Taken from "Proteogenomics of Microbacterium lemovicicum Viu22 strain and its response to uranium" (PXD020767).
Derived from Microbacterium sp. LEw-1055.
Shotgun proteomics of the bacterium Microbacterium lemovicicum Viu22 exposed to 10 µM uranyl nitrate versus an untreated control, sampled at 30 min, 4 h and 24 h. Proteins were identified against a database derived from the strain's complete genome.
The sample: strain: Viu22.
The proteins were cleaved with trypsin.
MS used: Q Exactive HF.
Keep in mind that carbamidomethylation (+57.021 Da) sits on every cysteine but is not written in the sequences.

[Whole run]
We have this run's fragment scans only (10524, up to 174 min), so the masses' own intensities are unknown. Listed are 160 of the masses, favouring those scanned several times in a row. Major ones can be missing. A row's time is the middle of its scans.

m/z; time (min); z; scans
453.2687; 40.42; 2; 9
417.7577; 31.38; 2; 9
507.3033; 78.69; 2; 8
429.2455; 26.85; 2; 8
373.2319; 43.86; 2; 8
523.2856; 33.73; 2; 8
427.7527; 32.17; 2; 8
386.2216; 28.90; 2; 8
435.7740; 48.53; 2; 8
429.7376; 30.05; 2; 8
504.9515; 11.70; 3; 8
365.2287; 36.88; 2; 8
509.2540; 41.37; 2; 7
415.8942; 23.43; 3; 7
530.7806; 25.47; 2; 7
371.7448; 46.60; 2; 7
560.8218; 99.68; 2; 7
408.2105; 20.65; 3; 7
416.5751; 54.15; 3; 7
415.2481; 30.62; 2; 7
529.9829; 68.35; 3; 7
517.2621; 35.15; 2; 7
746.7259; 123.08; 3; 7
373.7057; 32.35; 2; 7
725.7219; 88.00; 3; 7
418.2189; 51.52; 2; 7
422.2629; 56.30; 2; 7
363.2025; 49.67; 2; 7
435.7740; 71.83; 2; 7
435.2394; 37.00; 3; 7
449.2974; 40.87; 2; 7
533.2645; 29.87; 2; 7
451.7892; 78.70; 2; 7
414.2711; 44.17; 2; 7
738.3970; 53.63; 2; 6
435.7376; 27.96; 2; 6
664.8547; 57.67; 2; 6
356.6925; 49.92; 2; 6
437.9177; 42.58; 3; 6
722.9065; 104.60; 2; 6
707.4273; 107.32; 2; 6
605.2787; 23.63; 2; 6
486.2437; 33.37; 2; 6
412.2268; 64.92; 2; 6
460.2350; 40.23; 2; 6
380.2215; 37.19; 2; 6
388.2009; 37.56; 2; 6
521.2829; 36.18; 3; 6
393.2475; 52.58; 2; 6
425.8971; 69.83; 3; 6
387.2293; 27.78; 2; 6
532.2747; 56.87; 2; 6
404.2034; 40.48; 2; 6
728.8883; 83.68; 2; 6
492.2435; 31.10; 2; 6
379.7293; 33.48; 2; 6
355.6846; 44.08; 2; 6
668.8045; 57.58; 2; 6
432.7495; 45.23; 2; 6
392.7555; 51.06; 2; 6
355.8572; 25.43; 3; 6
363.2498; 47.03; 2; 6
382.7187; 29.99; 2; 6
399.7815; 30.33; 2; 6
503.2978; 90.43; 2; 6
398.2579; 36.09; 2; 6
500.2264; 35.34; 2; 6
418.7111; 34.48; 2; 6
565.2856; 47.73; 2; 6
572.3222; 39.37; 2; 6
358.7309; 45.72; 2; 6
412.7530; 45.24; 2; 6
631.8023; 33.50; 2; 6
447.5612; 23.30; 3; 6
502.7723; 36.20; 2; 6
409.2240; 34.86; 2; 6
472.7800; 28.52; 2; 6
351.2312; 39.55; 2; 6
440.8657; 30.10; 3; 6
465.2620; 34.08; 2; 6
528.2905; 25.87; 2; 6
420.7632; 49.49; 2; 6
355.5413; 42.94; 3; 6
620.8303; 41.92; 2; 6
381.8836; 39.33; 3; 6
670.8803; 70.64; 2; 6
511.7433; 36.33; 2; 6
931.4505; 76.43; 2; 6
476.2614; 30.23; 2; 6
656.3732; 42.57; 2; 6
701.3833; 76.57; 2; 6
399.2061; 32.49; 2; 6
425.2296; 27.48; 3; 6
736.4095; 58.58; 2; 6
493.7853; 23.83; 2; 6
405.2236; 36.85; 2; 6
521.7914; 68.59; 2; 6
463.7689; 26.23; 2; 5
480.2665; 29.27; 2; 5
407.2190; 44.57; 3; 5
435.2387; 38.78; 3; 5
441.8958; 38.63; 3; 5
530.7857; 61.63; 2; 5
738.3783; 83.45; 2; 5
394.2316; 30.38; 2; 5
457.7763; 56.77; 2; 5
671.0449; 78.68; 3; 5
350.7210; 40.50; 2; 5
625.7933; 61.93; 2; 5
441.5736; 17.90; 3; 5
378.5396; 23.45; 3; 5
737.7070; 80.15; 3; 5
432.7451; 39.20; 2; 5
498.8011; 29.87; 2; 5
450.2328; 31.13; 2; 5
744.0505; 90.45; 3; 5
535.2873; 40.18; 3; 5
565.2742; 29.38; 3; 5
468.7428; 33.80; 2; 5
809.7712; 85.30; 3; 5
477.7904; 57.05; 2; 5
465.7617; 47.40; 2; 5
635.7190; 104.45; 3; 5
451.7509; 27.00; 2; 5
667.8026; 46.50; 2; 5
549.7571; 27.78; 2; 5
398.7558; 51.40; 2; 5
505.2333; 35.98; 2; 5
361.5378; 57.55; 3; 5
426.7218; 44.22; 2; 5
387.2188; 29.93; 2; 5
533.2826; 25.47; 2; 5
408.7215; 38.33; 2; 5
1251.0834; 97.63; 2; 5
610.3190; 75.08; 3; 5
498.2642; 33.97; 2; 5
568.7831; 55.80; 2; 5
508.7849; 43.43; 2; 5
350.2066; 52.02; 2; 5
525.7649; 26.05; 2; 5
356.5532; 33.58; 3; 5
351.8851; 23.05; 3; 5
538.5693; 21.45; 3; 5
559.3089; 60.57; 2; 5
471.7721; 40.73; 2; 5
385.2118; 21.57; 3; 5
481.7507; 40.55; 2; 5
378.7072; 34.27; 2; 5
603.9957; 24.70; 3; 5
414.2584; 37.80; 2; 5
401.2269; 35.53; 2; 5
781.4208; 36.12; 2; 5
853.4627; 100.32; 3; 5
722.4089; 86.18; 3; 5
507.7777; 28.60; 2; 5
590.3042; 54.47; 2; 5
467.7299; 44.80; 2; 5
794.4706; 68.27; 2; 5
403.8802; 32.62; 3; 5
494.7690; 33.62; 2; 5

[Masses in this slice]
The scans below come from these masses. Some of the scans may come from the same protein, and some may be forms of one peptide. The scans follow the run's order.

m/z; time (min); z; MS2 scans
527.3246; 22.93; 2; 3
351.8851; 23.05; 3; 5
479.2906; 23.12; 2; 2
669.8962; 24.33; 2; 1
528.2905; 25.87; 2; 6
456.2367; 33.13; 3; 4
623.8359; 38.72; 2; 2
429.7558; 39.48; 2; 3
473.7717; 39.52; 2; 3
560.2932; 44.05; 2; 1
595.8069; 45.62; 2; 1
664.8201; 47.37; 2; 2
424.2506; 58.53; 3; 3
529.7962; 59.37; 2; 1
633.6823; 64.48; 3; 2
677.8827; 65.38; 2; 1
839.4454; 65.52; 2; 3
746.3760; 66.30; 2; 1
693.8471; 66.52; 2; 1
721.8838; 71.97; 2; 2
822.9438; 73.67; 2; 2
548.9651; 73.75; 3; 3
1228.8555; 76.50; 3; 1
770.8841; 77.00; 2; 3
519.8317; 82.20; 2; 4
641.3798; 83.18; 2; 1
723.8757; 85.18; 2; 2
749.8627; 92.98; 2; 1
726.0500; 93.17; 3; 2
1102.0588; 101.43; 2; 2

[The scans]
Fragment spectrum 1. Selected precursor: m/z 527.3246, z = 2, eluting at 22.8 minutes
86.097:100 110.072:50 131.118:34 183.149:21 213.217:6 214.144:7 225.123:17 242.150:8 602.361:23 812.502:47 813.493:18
Putative peptide: IQPLTTKPR
Certainty: good, 90%
Fragment annotation: immonium L/I (86.097), b2-NH3 (225.123), b2 (242.150), y5 (602.361), y7 (812.502)

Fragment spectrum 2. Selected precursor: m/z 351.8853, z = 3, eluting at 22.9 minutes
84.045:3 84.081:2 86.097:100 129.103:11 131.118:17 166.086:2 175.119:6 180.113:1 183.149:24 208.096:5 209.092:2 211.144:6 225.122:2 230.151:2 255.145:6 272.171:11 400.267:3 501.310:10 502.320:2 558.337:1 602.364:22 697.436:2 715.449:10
Putative peptide: IQPLTTKPR
Certainty: firm, 98%
Fragment annotation: immonium Q-NH3 (84.045), immonium K-NH3 (84.081), immonium L/I (86.097), y1 (175.119), internal PL-CO (183.149), internal PL (211.144), b2-NH3 (225.122), internal TK (230.151), y2-NH3 (255.145), y2 (272.171), y3 (400.267), y4 (501.310), y5 (602.364), y6-H2O (697.436), y6 (715.449)

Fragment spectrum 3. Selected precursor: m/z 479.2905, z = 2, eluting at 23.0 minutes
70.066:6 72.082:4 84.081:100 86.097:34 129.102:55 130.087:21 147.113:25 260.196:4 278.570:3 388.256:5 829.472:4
Putative peptide: KGDAVVGAIK
Certainty: good, 90%
Protein: a variant or close relative of Transcription termination factor Rho (rho, A0A4Y4B8I8, Microbacterium maritypicum)
Fragment annotation: immonium V (72.082), immonium K-NH3 (84.081), immonium L/I (86.097), y1-H2O (129.102), y1-NH3 (130.087), y1 (147.113), y2 (260.196), y4 (388.256), y9 (829.472)

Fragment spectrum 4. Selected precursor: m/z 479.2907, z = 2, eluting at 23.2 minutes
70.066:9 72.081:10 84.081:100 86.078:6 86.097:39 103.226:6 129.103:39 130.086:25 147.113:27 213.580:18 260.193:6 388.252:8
The same precursor as scan 3 and at about the same time. The peaks in common include scan 3's y1, y2 and y4.
Putative peptide: KGDAVVGAIK
Certainty: good, 90%
Protein: a variant or close relative of Transcription termination factor Rho (rho, A0A4Y4B8I8, Microbacterium maritypicum)
Fragment annotation: immonium V (72.081), immonium K-NH3 (84.081), immonium L/I (86.097), y1-H2O (129.103), y1-NH3 (130.086), y1 (147.113), y2 (260.193), y4 (388.252)

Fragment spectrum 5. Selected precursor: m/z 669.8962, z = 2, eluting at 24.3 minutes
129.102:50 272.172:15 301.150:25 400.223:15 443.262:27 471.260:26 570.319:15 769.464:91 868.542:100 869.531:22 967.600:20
Putative peptide: KGDAVVGAIKQPR
Certainty: firm, 99%
Protein: a variant or close relative of Transcription termination factor Rho (rho, A0A4Y4B8I8, Microbacterium maritypicum)
Fragment annotation: y2 (272.172), b3 (301.150), y3 (400.223), a5 (443.262), b5 (471.260), b6 (570.319), y7 (769.464), y8 (868.542), y9 (967.600)

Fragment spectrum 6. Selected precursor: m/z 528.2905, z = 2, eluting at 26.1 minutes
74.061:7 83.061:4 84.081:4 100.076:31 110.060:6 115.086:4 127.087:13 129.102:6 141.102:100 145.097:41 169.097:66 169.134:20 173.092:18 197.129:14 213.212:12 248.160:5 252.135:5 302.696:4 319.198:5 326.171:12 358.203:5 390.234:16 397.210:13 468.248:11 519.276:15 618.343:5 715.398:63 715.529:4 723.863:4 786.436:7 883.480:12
Putative peptide: ATPAPVEAATK
Certainty: firm, 99%
Fragment annotation: immonium T (74.061), immonium K-NH3 (84.081), y1-H2O (129.102), a2 (145.097), b2 (173.092), y2 (248.160), b3-H2O (252.135), y3 (319.198), internal PVE (326.171), y7(2+) (358.203), y4 (390.234), internal APVE (397.210), internal PVEAA (468.248), y5 (519.276), y6 (618.343), y7 (715.398), y8 (786.436), y9 (883.480)

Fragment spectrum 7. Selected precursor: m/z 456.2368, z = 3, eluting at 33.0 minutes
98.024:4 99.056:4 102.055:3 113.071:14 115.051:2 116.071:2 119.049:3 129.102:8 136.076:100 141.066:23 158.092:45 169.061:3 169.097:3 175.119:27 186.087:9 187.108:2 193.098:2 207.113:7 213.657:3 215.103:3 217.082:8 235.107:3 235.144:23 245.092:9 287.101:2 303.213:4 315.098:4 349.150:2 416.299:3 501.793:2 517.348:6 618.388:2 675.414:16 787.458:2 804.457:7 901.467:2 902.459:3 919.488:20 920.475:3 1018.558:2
Putative peptide: NAYVDEGTTLKR
Certainty: firm, 99%
Protein: Large ribosomal subunit protein uL22 (rplV, A0A147F585, Microbacterium testaceum)
Fragment annotation: immonium E (102.055), immonium Y (136.076), a2 (158.092), b2-NH3 (169.061), y1 (175.119), b2 (186.087), internal VD-CO (187.108), internal AY-CO (207.113), internal VD (215.103), internal AY (235.107), y2 (303.213), b3 (349.150), y3 (416.299), y4 (517.348), y5 (618.388), y6 (675.414), y7 (804.457), y8-H2O (901.467), y8-NH3 (902.459), y8 (919.488), y9 (1018.558)

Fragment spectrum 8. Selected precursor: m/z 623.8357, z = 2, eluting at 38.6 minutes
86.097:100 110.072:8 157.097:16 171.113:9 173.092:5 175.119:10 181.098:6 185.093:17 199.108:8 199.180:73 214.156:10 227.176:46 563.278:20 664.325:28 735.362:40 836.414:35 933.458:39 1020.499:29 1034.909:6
Putative peptide: LLSPTATSEATR
Certainty: firm, 99%
Fragment annotation: immonium L/I (86.097), internal SP-CO (157.097), internal PT-CO (171.113), internal TA (173.092), y1 (175.119), internal PT-H2O (181.098), internal SP (185.093), internal PT (199.108), a2 (199.180), b2 (227.176), y5 (563.278), y6 (664.325), y7 (735.362), y8 (836.414), y9 (933.458), y10 (1020.499)

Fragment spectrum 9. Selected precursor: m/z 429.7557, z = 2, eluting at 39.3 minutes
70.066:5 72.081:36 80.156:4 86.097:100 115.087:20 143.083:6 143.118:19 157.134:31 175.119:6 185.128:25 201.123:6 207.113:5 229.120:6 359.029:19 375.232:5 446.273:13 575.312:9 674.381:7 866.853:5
Putative peptide: LAVEVTAR
Certainty: fair, 80%
Protein: Xaa-Pro aminopeptidase (RSA3_04850, A0A147FAE5, Microbacterium testaceum), if the peptide is right
Fragment annotation: immonium V (72.081), immonium L/I (86.097), a2 (157.134), y1 (175.119), b2 (185.128), internal VT (201.123), internal VE (229.120), y4 (446.273), y5 (575.312), y6 (674.381)

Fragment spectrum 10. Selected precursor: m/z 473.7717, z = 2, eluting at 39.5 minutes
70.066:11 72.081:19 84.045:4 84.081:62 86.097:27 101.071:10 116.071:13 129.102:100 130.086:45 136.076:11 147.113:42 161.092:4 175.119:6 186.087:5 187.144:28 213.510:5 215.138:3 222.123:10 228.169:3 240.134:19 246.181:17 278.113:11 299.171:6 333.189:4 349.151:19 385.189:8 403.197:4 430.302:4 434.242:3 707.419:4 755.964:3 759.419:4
Putative peptide: [-17.0265]-QKYNALVK
Certainty: fair, 75%
Close rivals: [-17.0265]-QKYNAIVK [speculative, 20%]
Leucine and isoleucine cannot be told apart here.
Protein: Transcription termination factor Rho (rho, A0A4Y4B8I8, Microbacterium maritypicum)
Fragment annotation for the leading candidate: immonium V (72.081), a1 (84.045), immonium K-NH3 (84.081), immonium L/I (86.097), immonium Q (101.071), y1-H2O (129.102), y1-NH3 (130.086), immonium Y (136.076), y1 (147.113), internal NA (186.087), b2-H2O (222.123), y2-H2O (228.169), b2 (240.134), y2 (246.181), internal YN (278.113), internal NAL (299.171), internal YNA (349.151), b3-H2O (385.189), b3 (403.197), y4 (430.302)

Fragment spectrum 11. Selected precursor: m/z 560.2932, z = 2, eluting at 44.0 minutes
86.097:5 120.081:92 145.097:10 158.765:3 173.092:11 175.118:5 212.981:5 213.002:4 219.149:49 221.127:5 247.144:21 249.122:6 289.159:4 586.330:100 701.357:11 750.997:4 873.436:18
Putative peptide: VFTADPTVGGR
Certainty: firm, 99%
Protein: Glucose-6-phosphate isomerase (pgi_2, A0A4Y3QQL3, Microbacterium testaceum)
Fragment annotation: immonium F (120.081), internal TA-CO (145.097), internal TA (173.092), y1 (175.118), a2 (219.149), internal FT-CO (221.127), b2 (247.144), internal FT (249.122), y3 (289.159), y6 (586.330), y7 (701.357), y9 (873.436)

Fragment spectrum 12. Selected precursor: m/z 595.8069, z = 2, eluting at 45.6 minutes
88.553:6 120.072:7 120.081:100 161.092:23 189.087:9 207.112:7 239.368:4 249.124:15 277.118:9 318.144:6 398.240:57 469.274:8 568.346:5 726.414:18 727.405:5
Putative peptide: TSFESAVAPGPK
Certainty: good, 90%
Fragment annotation: immonium F (120.081), a2 (161.092), b2 (189.087), internal FE-CO (249.124), internal FE (277.118), b3-H2O (318.144), y4 (398.240), y5 (469.274), y6 (568.346), y8 (726.414)

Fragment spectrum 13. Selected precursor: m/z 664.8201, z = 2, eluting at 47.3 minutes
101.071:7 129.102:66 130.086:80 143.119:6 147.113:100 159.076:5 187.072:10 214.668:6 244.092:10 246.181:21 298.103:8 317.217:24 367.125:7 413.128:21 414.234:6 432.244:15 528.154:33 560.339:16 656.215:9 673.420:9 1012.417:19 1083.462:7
Putative peptide: [-17.0265]-QDADDQLKDAVK
Certainty: firm, 99%
Fragment annotation: immonium Q (101.071), y1-H2O (129.102), y1-NH3 (130.086), y1 (147.113), internal DA-CO (159.076), internal DA (187.072), internal DQ (244.092), y2 (246.181), b3 (298.103), y3 (317.217), b4 (413.128), y4-H2O (414.234), y4 (432.244), b5 (528.154), y5 (560.339), b6 (656.215), y6 (673.420), b9 (1012.417), b10 (1083.462)

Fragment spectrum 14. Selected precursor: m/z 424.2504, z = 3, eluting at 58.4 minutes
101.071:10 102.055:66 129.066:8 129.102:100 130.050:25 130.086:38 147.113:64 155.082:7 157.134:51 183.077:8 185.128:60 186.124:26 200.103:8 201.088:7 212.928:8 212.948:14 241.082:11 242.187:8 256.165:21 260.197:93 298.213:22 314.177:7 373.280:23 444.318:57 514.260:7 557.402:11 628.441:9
Putative peptide: GKQAEEALAILK
Certainty: firm, 99%
Protein: Large ribosomal subunit protein uL22 (rplV, A0A147F585, Microbacterium testaceum)
Fragment annotation: immonium Q (101.071), immonium E (102.055), y1-H2O (129.102), y1-NH3 (130.086), y1 (147.113), internal AL-CO (157.134), internal AE-H2O (183.077), internal AL (185.128), b2 (186.124), internal QA (200.103), internal AE (201.088), y2-H2O (242.187), internal ALA (256.165), y2 (260.197), internal LAI (298.213), y3 (373.280), y4 (444.318), b5 (514.260), y5 (557.402), y6 (628.441)

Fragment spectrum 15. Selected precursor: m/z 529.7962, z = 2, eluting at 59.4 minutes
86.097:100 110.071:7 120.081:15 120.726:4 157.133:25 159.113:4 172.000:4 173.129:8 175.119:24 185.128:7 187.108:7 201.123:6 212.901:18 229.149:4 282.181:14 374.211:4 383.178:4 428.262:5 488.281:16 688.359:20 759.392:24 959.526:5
Putative peptide: VSLAAEALER
Certainty: firm, 99%
Fragment annotation: immonium L/I (86.097), internal LA-CO (157.133), a2 (159.113), internal SL-CO (173.129), y1 (175.119), internal LA (185.128), b2 (187.108), internal SL (201.123), b3-H2O (282.181), y4 (488.281), y6 (688.359), y7 (759.392), y9 (959.526)

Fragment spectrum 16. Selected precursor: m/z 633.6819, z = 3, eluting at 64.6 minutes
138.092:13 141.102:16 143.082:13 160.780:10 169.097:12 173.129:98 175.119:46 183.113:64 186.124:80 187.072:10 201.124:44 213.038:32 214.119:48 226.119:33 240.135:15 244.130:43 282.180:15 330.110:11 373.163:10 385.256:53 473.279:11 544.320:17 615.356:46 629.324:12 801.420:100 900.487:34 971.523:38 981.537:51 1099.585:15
Putative peptide: VTVSGIDKQAVGEAAANIR
Certainty: firm, 99%
Fragment annotation: internal AA (143.082), a2 (173.129), y1 (175.119), b2-H2O (183.113), internal GE (187.072), b2 (201.124), internal AAA (214.119), internal DK (244.130), b3-H2O (282.180), y4 (473.279), y5 (544.320), y6 (615.356), y8 (801.420), y9 (900.487), y10 (971.523), b10-H2O (981.537), y11 (1099.585)

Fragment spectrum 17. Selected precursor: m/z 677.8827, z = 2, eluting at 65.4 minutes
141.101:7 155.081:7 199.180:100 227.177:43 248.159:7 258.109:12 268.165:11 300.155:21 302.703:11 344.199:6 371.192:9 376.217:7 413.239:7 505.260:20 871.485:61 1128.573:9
Putative peptide: LLADAPGLVEQTK
Certainty: firm, 99%
Fragment annotation: internal PG (155.081), a2 (199.180), b2 (227.177), y2 (248.159), internal EQ (258.109), internal PGL (268.165), internal LAD (300.155), internal LADA (371.192), y3 (376.217), b4 (413.239), y4 (505.260), y8 (871.485), y11 (1128.573)

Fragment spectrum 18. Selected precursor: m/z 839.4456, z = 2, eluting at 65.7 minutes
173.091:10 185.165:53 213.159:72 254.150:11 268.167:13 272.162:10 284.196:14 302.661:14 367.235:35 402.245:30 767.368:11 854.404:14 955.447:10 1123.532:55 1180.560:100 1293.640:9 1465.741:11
Putative peptide: IVATLGPATSSYDQVR
Certainty: firm, 99%
Fragment annotation: internal AT (173.091), a2 (185.165), b2 (213.159), internal VAT-H2O (254.150), internal LGP (268.167), internal VAT (272.162), b3 (284.196), b4-H2O (367.235), y3 (402.245), y6 (767.368), y7 (854.404), y8 (955.447), y10 (1123.532), y11 (1180.560), y12 (1293.640)

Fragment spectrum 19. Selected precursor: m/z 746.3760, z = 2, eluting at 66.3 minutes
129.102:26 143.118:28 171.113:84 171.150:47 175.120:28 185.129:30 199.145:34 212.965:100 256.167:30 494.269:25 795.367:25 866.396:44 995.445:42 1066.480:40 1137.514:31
Putative peptide: VALAAAEAGEDFTAR
Certainty: firm, 99%
Fragment annotation: a2 (143.118), b2 (171.113), y1 (175.120), internal AL (185.129), internal ALA (256.167), y4 (494.269), y7 (795.367), y8 (866.396), y9 (995.445), y10 (1066.480), y11 (1137.514)

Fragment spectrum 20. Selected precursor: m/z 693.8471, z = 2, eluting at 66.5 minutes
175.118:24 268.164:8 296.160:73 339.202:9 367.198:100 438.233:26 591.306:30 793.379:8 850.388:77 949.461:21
Putative peptide: [-17.0265]-QIAAAVGSDTSVER
Certainty: firm, 99%
Fragment annotation: y1 (175.118), a3 (268.164), b3 (296.160), a4 (339.202), b4 (367.198), b5 (438.233), y5 (591.306), y7 (793.379), y8 (850.388), y9 (949.461)

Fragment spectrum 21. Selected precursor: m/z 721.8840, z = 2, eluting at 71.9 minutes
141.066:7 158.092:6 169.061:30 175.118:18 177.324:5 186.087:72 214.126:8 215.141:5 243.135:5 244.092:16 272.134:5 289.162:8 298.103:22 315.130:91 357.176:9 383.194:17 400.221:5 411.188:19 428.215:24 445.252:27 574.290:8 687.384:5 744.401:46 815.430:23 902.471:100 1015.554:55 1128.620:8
Putative peptide: ANELISAGLEGVNR
Certainty: firm, 99%
Fragment annotation: a2 (158.092), b2-NH3 (169.061), y1 (175.118), b2 (186.087), internal EL-CO (215.141), internal EL (243.135), internal NE (244.092), y2-NH3 (272.134), y2 (289.162), b3-NH3 (298.103), b3 (315.130), internal NEL (357.176), a4 (400.221), b4-NH3 (411.188), b4 (428.215), y4 (445.252), y5 (574.290), y6 (687.384), y7 (744.401), y8 (815.430), y9 (902.471), y10 (1015.554)

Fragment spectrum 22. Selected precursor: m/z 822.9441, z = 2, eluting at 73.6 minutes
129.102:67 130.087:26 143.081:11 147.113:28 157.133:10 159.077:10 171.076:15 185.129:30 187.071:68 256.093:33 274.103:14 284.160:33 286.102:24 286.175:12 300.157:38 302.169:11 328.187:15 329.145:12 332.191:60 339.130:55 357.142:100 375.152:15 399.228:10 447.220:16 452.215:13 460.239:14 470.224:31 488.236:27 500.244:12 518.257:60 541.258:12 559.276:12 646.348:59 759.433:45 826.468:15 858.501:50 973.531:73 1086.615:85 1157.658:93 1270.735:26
Putative peptide: ADSTLALDVLKADGQK
Certainty: firm, 99%
Fragment annotation: y1-H2O (129.102), y1-NH3 (130.087), y1 (147.113), internal LA-CO (157.133), a2 (159.077), internal LA (185.129), b2 (187.071), b3-H2O (256.093), b3 (274.103), internal STL-H2O (284.160), internal TLA (286.175), internal ALD (300.157), internal STL (302.169), internal LDV (328.187), y3 (332.191), b4-H2O (357.142), b4 (375.152), y4 (447.220), a5 (460.239), b5-H2O (470.224), b5 (488.236), y5-H2O (500.244), y5 (518.257), b6-H2O (541.258), b6 (559.276), y6 (646.348), y7 (759.433), y8 (858.501), y9 (973.531), y10 (1086.615), y11 (1157.658), y12 (1270.735)

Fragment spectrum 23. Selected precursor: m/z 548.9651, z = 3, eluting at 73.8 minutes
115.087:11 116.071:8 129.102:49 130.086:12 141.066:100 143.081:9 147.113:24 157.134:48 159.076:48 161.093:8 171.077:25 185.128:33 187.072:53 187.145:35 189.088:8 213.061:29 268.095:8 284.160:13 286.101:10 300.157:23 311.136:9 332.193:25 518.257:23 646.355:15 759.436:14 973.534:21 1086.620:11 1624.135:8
The same neutral mass as scan 22, in a different charge state and at about the same time. Shared peaks include scan 22's b2, y1, y3, y5, y6, y7, y9 and y10.
Putative peptide: ADSTLALDVLKADGQK
Certainty: firm, 99%
Fragment annotation: y1-H2O (129.102), y1-NH3 (130.086), y1 (147.113), a2 (159.076), b2 (187.072), internal ALD (300.157), y3 (332.193), y5 (518.257), y6 (646.355), y7 (759.436), y9 (973.534), y10 (1086.620)

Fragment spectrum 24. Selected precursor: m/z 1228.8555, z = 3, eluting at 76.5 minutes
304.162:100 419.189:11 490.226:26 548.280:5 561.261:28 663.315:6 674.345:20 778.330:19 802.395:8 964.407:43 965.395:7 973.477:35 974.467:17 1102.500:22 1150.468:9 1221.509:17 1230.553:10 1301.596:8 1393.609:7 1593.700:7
Putative peptide: no reliable match

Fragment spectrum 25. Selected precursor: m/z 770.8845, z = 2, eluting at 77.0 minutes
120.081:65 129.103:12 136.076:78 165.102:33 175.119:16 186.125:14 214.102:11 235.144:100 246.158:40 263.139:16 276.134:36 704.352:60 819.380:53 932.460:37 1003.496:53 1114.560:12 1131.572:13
Putative peptide: YVFQAIDAGCAAVR
Certainty: firm, 99%
Fragment annotation: immonium F (120.081), immonium Y (136.076), y1 (175.119), a2 (235.144), b2 (263.139), internal FQ (276.134), y7 (704.352), y8 (819.380), y9 (932.460), y10 (1003.496), y11 (1131.572)

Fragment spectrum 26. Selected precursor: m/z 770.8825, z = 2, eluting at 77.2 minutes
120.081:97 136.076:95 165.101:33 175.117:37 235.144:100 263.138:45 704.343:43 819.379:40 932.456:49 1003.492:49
Same precursor as scan 25 and at about the same time. Recurring here: that scan's b2, y1, y7, y8, y9 and y10.
Putative peptide: YVFQAIDAGCAAVR
Certainty: good, 90%
Fragment annotation: immonium F (120.081), immonium Y (136.076), y1 (175.117), a2 (235.144), b2 (263.138), y7 (704.343), y8 (819.379), y9 (932.456), y10 (1003.492)

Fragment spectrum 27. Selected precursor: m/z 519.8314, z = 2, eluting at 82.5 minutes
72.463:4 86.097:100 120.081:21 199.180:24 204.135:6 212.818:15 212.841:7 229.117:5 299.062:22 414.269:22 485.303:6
Putative peptide: IIDLVAPIGK
Certainty: good, 90%
Protein: Transcription termination factor Rho (rho, A0A4Y4B8I8, Microbacterium maritypicum)
Fragment annotation: immonium L/I (86.097), a2 (199.180), y2 (204.135), internal ID (229.117), y4 (414.269), y5 (485.303)

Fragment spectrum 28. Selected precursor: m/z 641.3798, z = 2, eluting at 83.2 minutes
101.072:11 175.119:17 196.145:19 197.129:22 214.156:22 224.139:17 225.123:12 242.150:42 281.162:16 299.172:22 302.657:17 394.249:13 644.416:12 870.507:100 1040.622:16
Putative peptide: QLGLPETVVIGR
Certainty: good, 90%
Protein: Beta-ketoacyl-[acyl-carrier-protein] synthase III (fabH, A0A147EUZ4, Microbacterium testaceum)
Fragment annotation: a1 (101.072), y1 (175.119), a2 (214.156), b2-H2O (224.139), b2-NH3 (225.123), b2 (242.150), b3-H2O (281.162), b3 (299.172), b4-H2O (394.249), y6 (644.416), y8 (870.507), y10 (1040.622)

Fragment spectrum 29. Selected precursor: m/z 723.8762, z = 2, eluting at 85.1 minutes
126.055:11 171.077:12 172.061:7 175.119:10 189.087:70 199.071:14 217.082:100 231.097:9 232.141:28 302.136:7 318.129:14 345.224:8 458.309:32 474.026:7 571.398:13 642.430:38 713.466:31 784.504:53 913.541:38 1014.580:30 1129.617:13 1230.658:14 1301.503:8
Putative peptide: SETDTEAAAILLGR
Certainty: firm, 99%
Fragment annotation: y1 (175.119), a2 (189.087), b2-H2O (199.071), b2 (217.082), internal ET (231.097), y2 (232.141), internal TEA (302.136), b3 (318.129), y3 (345.224), y4 (458.309), y5 (571.398), y6 (642.430), y7 (713.466), y8 (784.504), y9 (913.541), y11 (1129.617), y12 (1230.658)

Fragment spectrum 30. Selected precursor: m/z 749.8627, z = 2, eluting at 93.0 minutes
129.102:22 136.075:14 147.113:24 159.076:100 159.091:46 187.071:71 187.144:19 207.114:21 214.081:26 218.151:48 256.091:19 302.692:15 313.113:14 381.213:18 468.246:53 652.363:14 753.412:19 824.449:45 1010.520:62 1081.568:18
Putative peptide: DASGSAWATALSYAK
Certainty: firm, 99%
Fragment annotation: y1-H2O (129.102), immonium Y (136.075), y1 (147.113), a2 (159.076), immonium W (159.091), b2 (187.071), y2 (218.151), b3-H2O (256.091), b4-H2O (313.113), y3 (381.213), y4 (468.246), y6 (652.363), y7 (753.412), y8 (824.449), y9 (1010.520), y10 (1081.568)

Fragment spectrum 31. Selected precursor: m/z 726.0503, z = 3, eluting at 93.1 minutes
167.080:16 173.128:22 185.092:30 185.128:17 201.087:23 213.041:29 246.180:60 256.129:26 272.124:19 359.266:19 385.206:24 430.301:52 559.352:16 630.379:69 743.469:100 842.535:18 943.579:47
Putative peptide: KTDDVAGDGTTTATVLAQ[+0.9840]ALVK
Certainty: good, 90%
Fragment annotation: internal LA (185.128), internal AQ[+0.9840] (201.087), y2 (246.180), internal AQ[+0.9840]A (272.124), y3 (359.266), internal LAQ[+0.9840]A (385.206), y4 (430.301), y5 (559.352), y6 (630.379), y7 (743.469), y8 (842.535), y9 (943.579)

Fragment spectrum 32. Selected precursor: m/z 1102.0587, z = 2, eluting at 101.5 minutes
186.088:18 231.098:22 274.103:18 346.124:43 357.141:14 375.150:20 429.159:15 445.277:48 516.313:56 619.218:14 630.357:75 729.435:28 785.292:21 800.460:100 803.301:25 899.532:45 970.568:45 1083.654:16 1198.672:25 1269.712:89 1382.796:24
Putative peptide: SGETEDTTIADLAVAVNAGQIK
Certainty: firm, 99%
Protein: Enolase (eno, A0A147EVE7, Microbacterium testaceum)
Fragment annotation: internal NA (186.088), internal ET (231.098), b3 (274.103), internal TED (346.124), b4-H2O (357.141), b4 (375.150), y4 (445.277), y5 (516.313), b6 (619.218), y6 (630.357), y8 (800.460), b8-H2O (803.301), y9 (899.532), y10 (970.568), y11 (1083.654), y12 (1198.672), y13 (1269.712), y14 (1382.796)

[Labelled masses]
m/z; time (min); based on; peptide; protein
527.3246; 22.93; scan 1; IQPLTTKPR; -
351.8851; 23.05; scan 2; IQPLTTKPR; -
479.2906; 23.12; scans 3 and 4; KGDAVVGAIK; a variant or close relative of rho
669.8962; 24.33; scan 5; KGDAVVGAIKQPR; a variant or close relative of rho
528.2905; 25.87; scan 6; ATPAPVEAATK; -
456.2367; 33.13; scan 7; NAYVDEGTTLKR; rplV
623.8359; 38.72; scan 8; LLSPTATSEATR; -
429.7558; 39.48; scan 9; LAVEVTAR (uncertain); Xaa-Pro aminopeptidase (A0A147FAE5), if the peptide is right
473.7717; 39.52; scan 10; [-17.0265]-QKYNALVK (I or L uncertain); rho
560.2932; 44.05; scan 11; VFTADPTVGGR; Glucose-6-phosphate isomerase (A0A4Y3QQL3)
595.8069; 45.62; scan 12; TSFESAVAPGPK; -
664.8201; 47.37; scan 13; [-17.0265]-QDADDQLKDAVK; -
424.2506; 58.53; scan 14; GKQAEEALAILK; rplV
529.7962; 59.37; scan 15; VSLAAEALER; -
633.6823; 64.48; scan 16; VTVSGIDKQAVGEAAANIR; -
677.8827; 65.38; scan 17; LLADAPGLVEQTK; -
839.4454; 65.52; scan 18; IVATLGPATSSYDQVR; -
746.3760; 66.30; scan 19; VALAAAEAGEDFTAR; -
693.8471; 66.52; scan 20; [-17.0265]-QIAAAVGSDTSVER; -
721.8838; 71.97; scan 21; ANELISAGLEGVNR; -
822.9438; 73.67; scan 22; ADSTLALDVLKADGQK; -
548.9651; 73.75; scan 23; ADSTLALDVLKADGQK; -
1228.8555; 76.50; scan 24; unknown; -
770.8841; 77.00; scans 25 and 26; YVFQAIDAGCAAVR; -
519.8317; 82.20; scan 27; IIDLVAPIGK; rho
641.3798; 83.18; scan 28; QLGLPETVVIGR; fabH
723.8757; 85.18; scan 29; SETDTEAAAILLGR; -
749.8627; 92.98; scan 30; DASGSAWATALSYAK; -
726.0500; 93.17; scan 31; KTDDVAGDGTTTATVLAQ[+0.9840]ALVK; -
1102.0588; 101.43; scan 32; SGETEDTTIADLAVAVNAGQIK; eno

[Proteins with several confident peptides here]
- Scans 3, 4, 5, 10 and 27: 4 peptides of Transcription termination factor Rho (rho, A0A4Y4B8I8, Microbacterium maritypicum) or of its close relatives.
- Scans 7 and 14: 2 peptides of Large ribosomal subunit protein uL22 (rplV, A0A147F585, Microbacterium testaceum). These scans cover residues 27-38 and 79-90 of its 132 residues.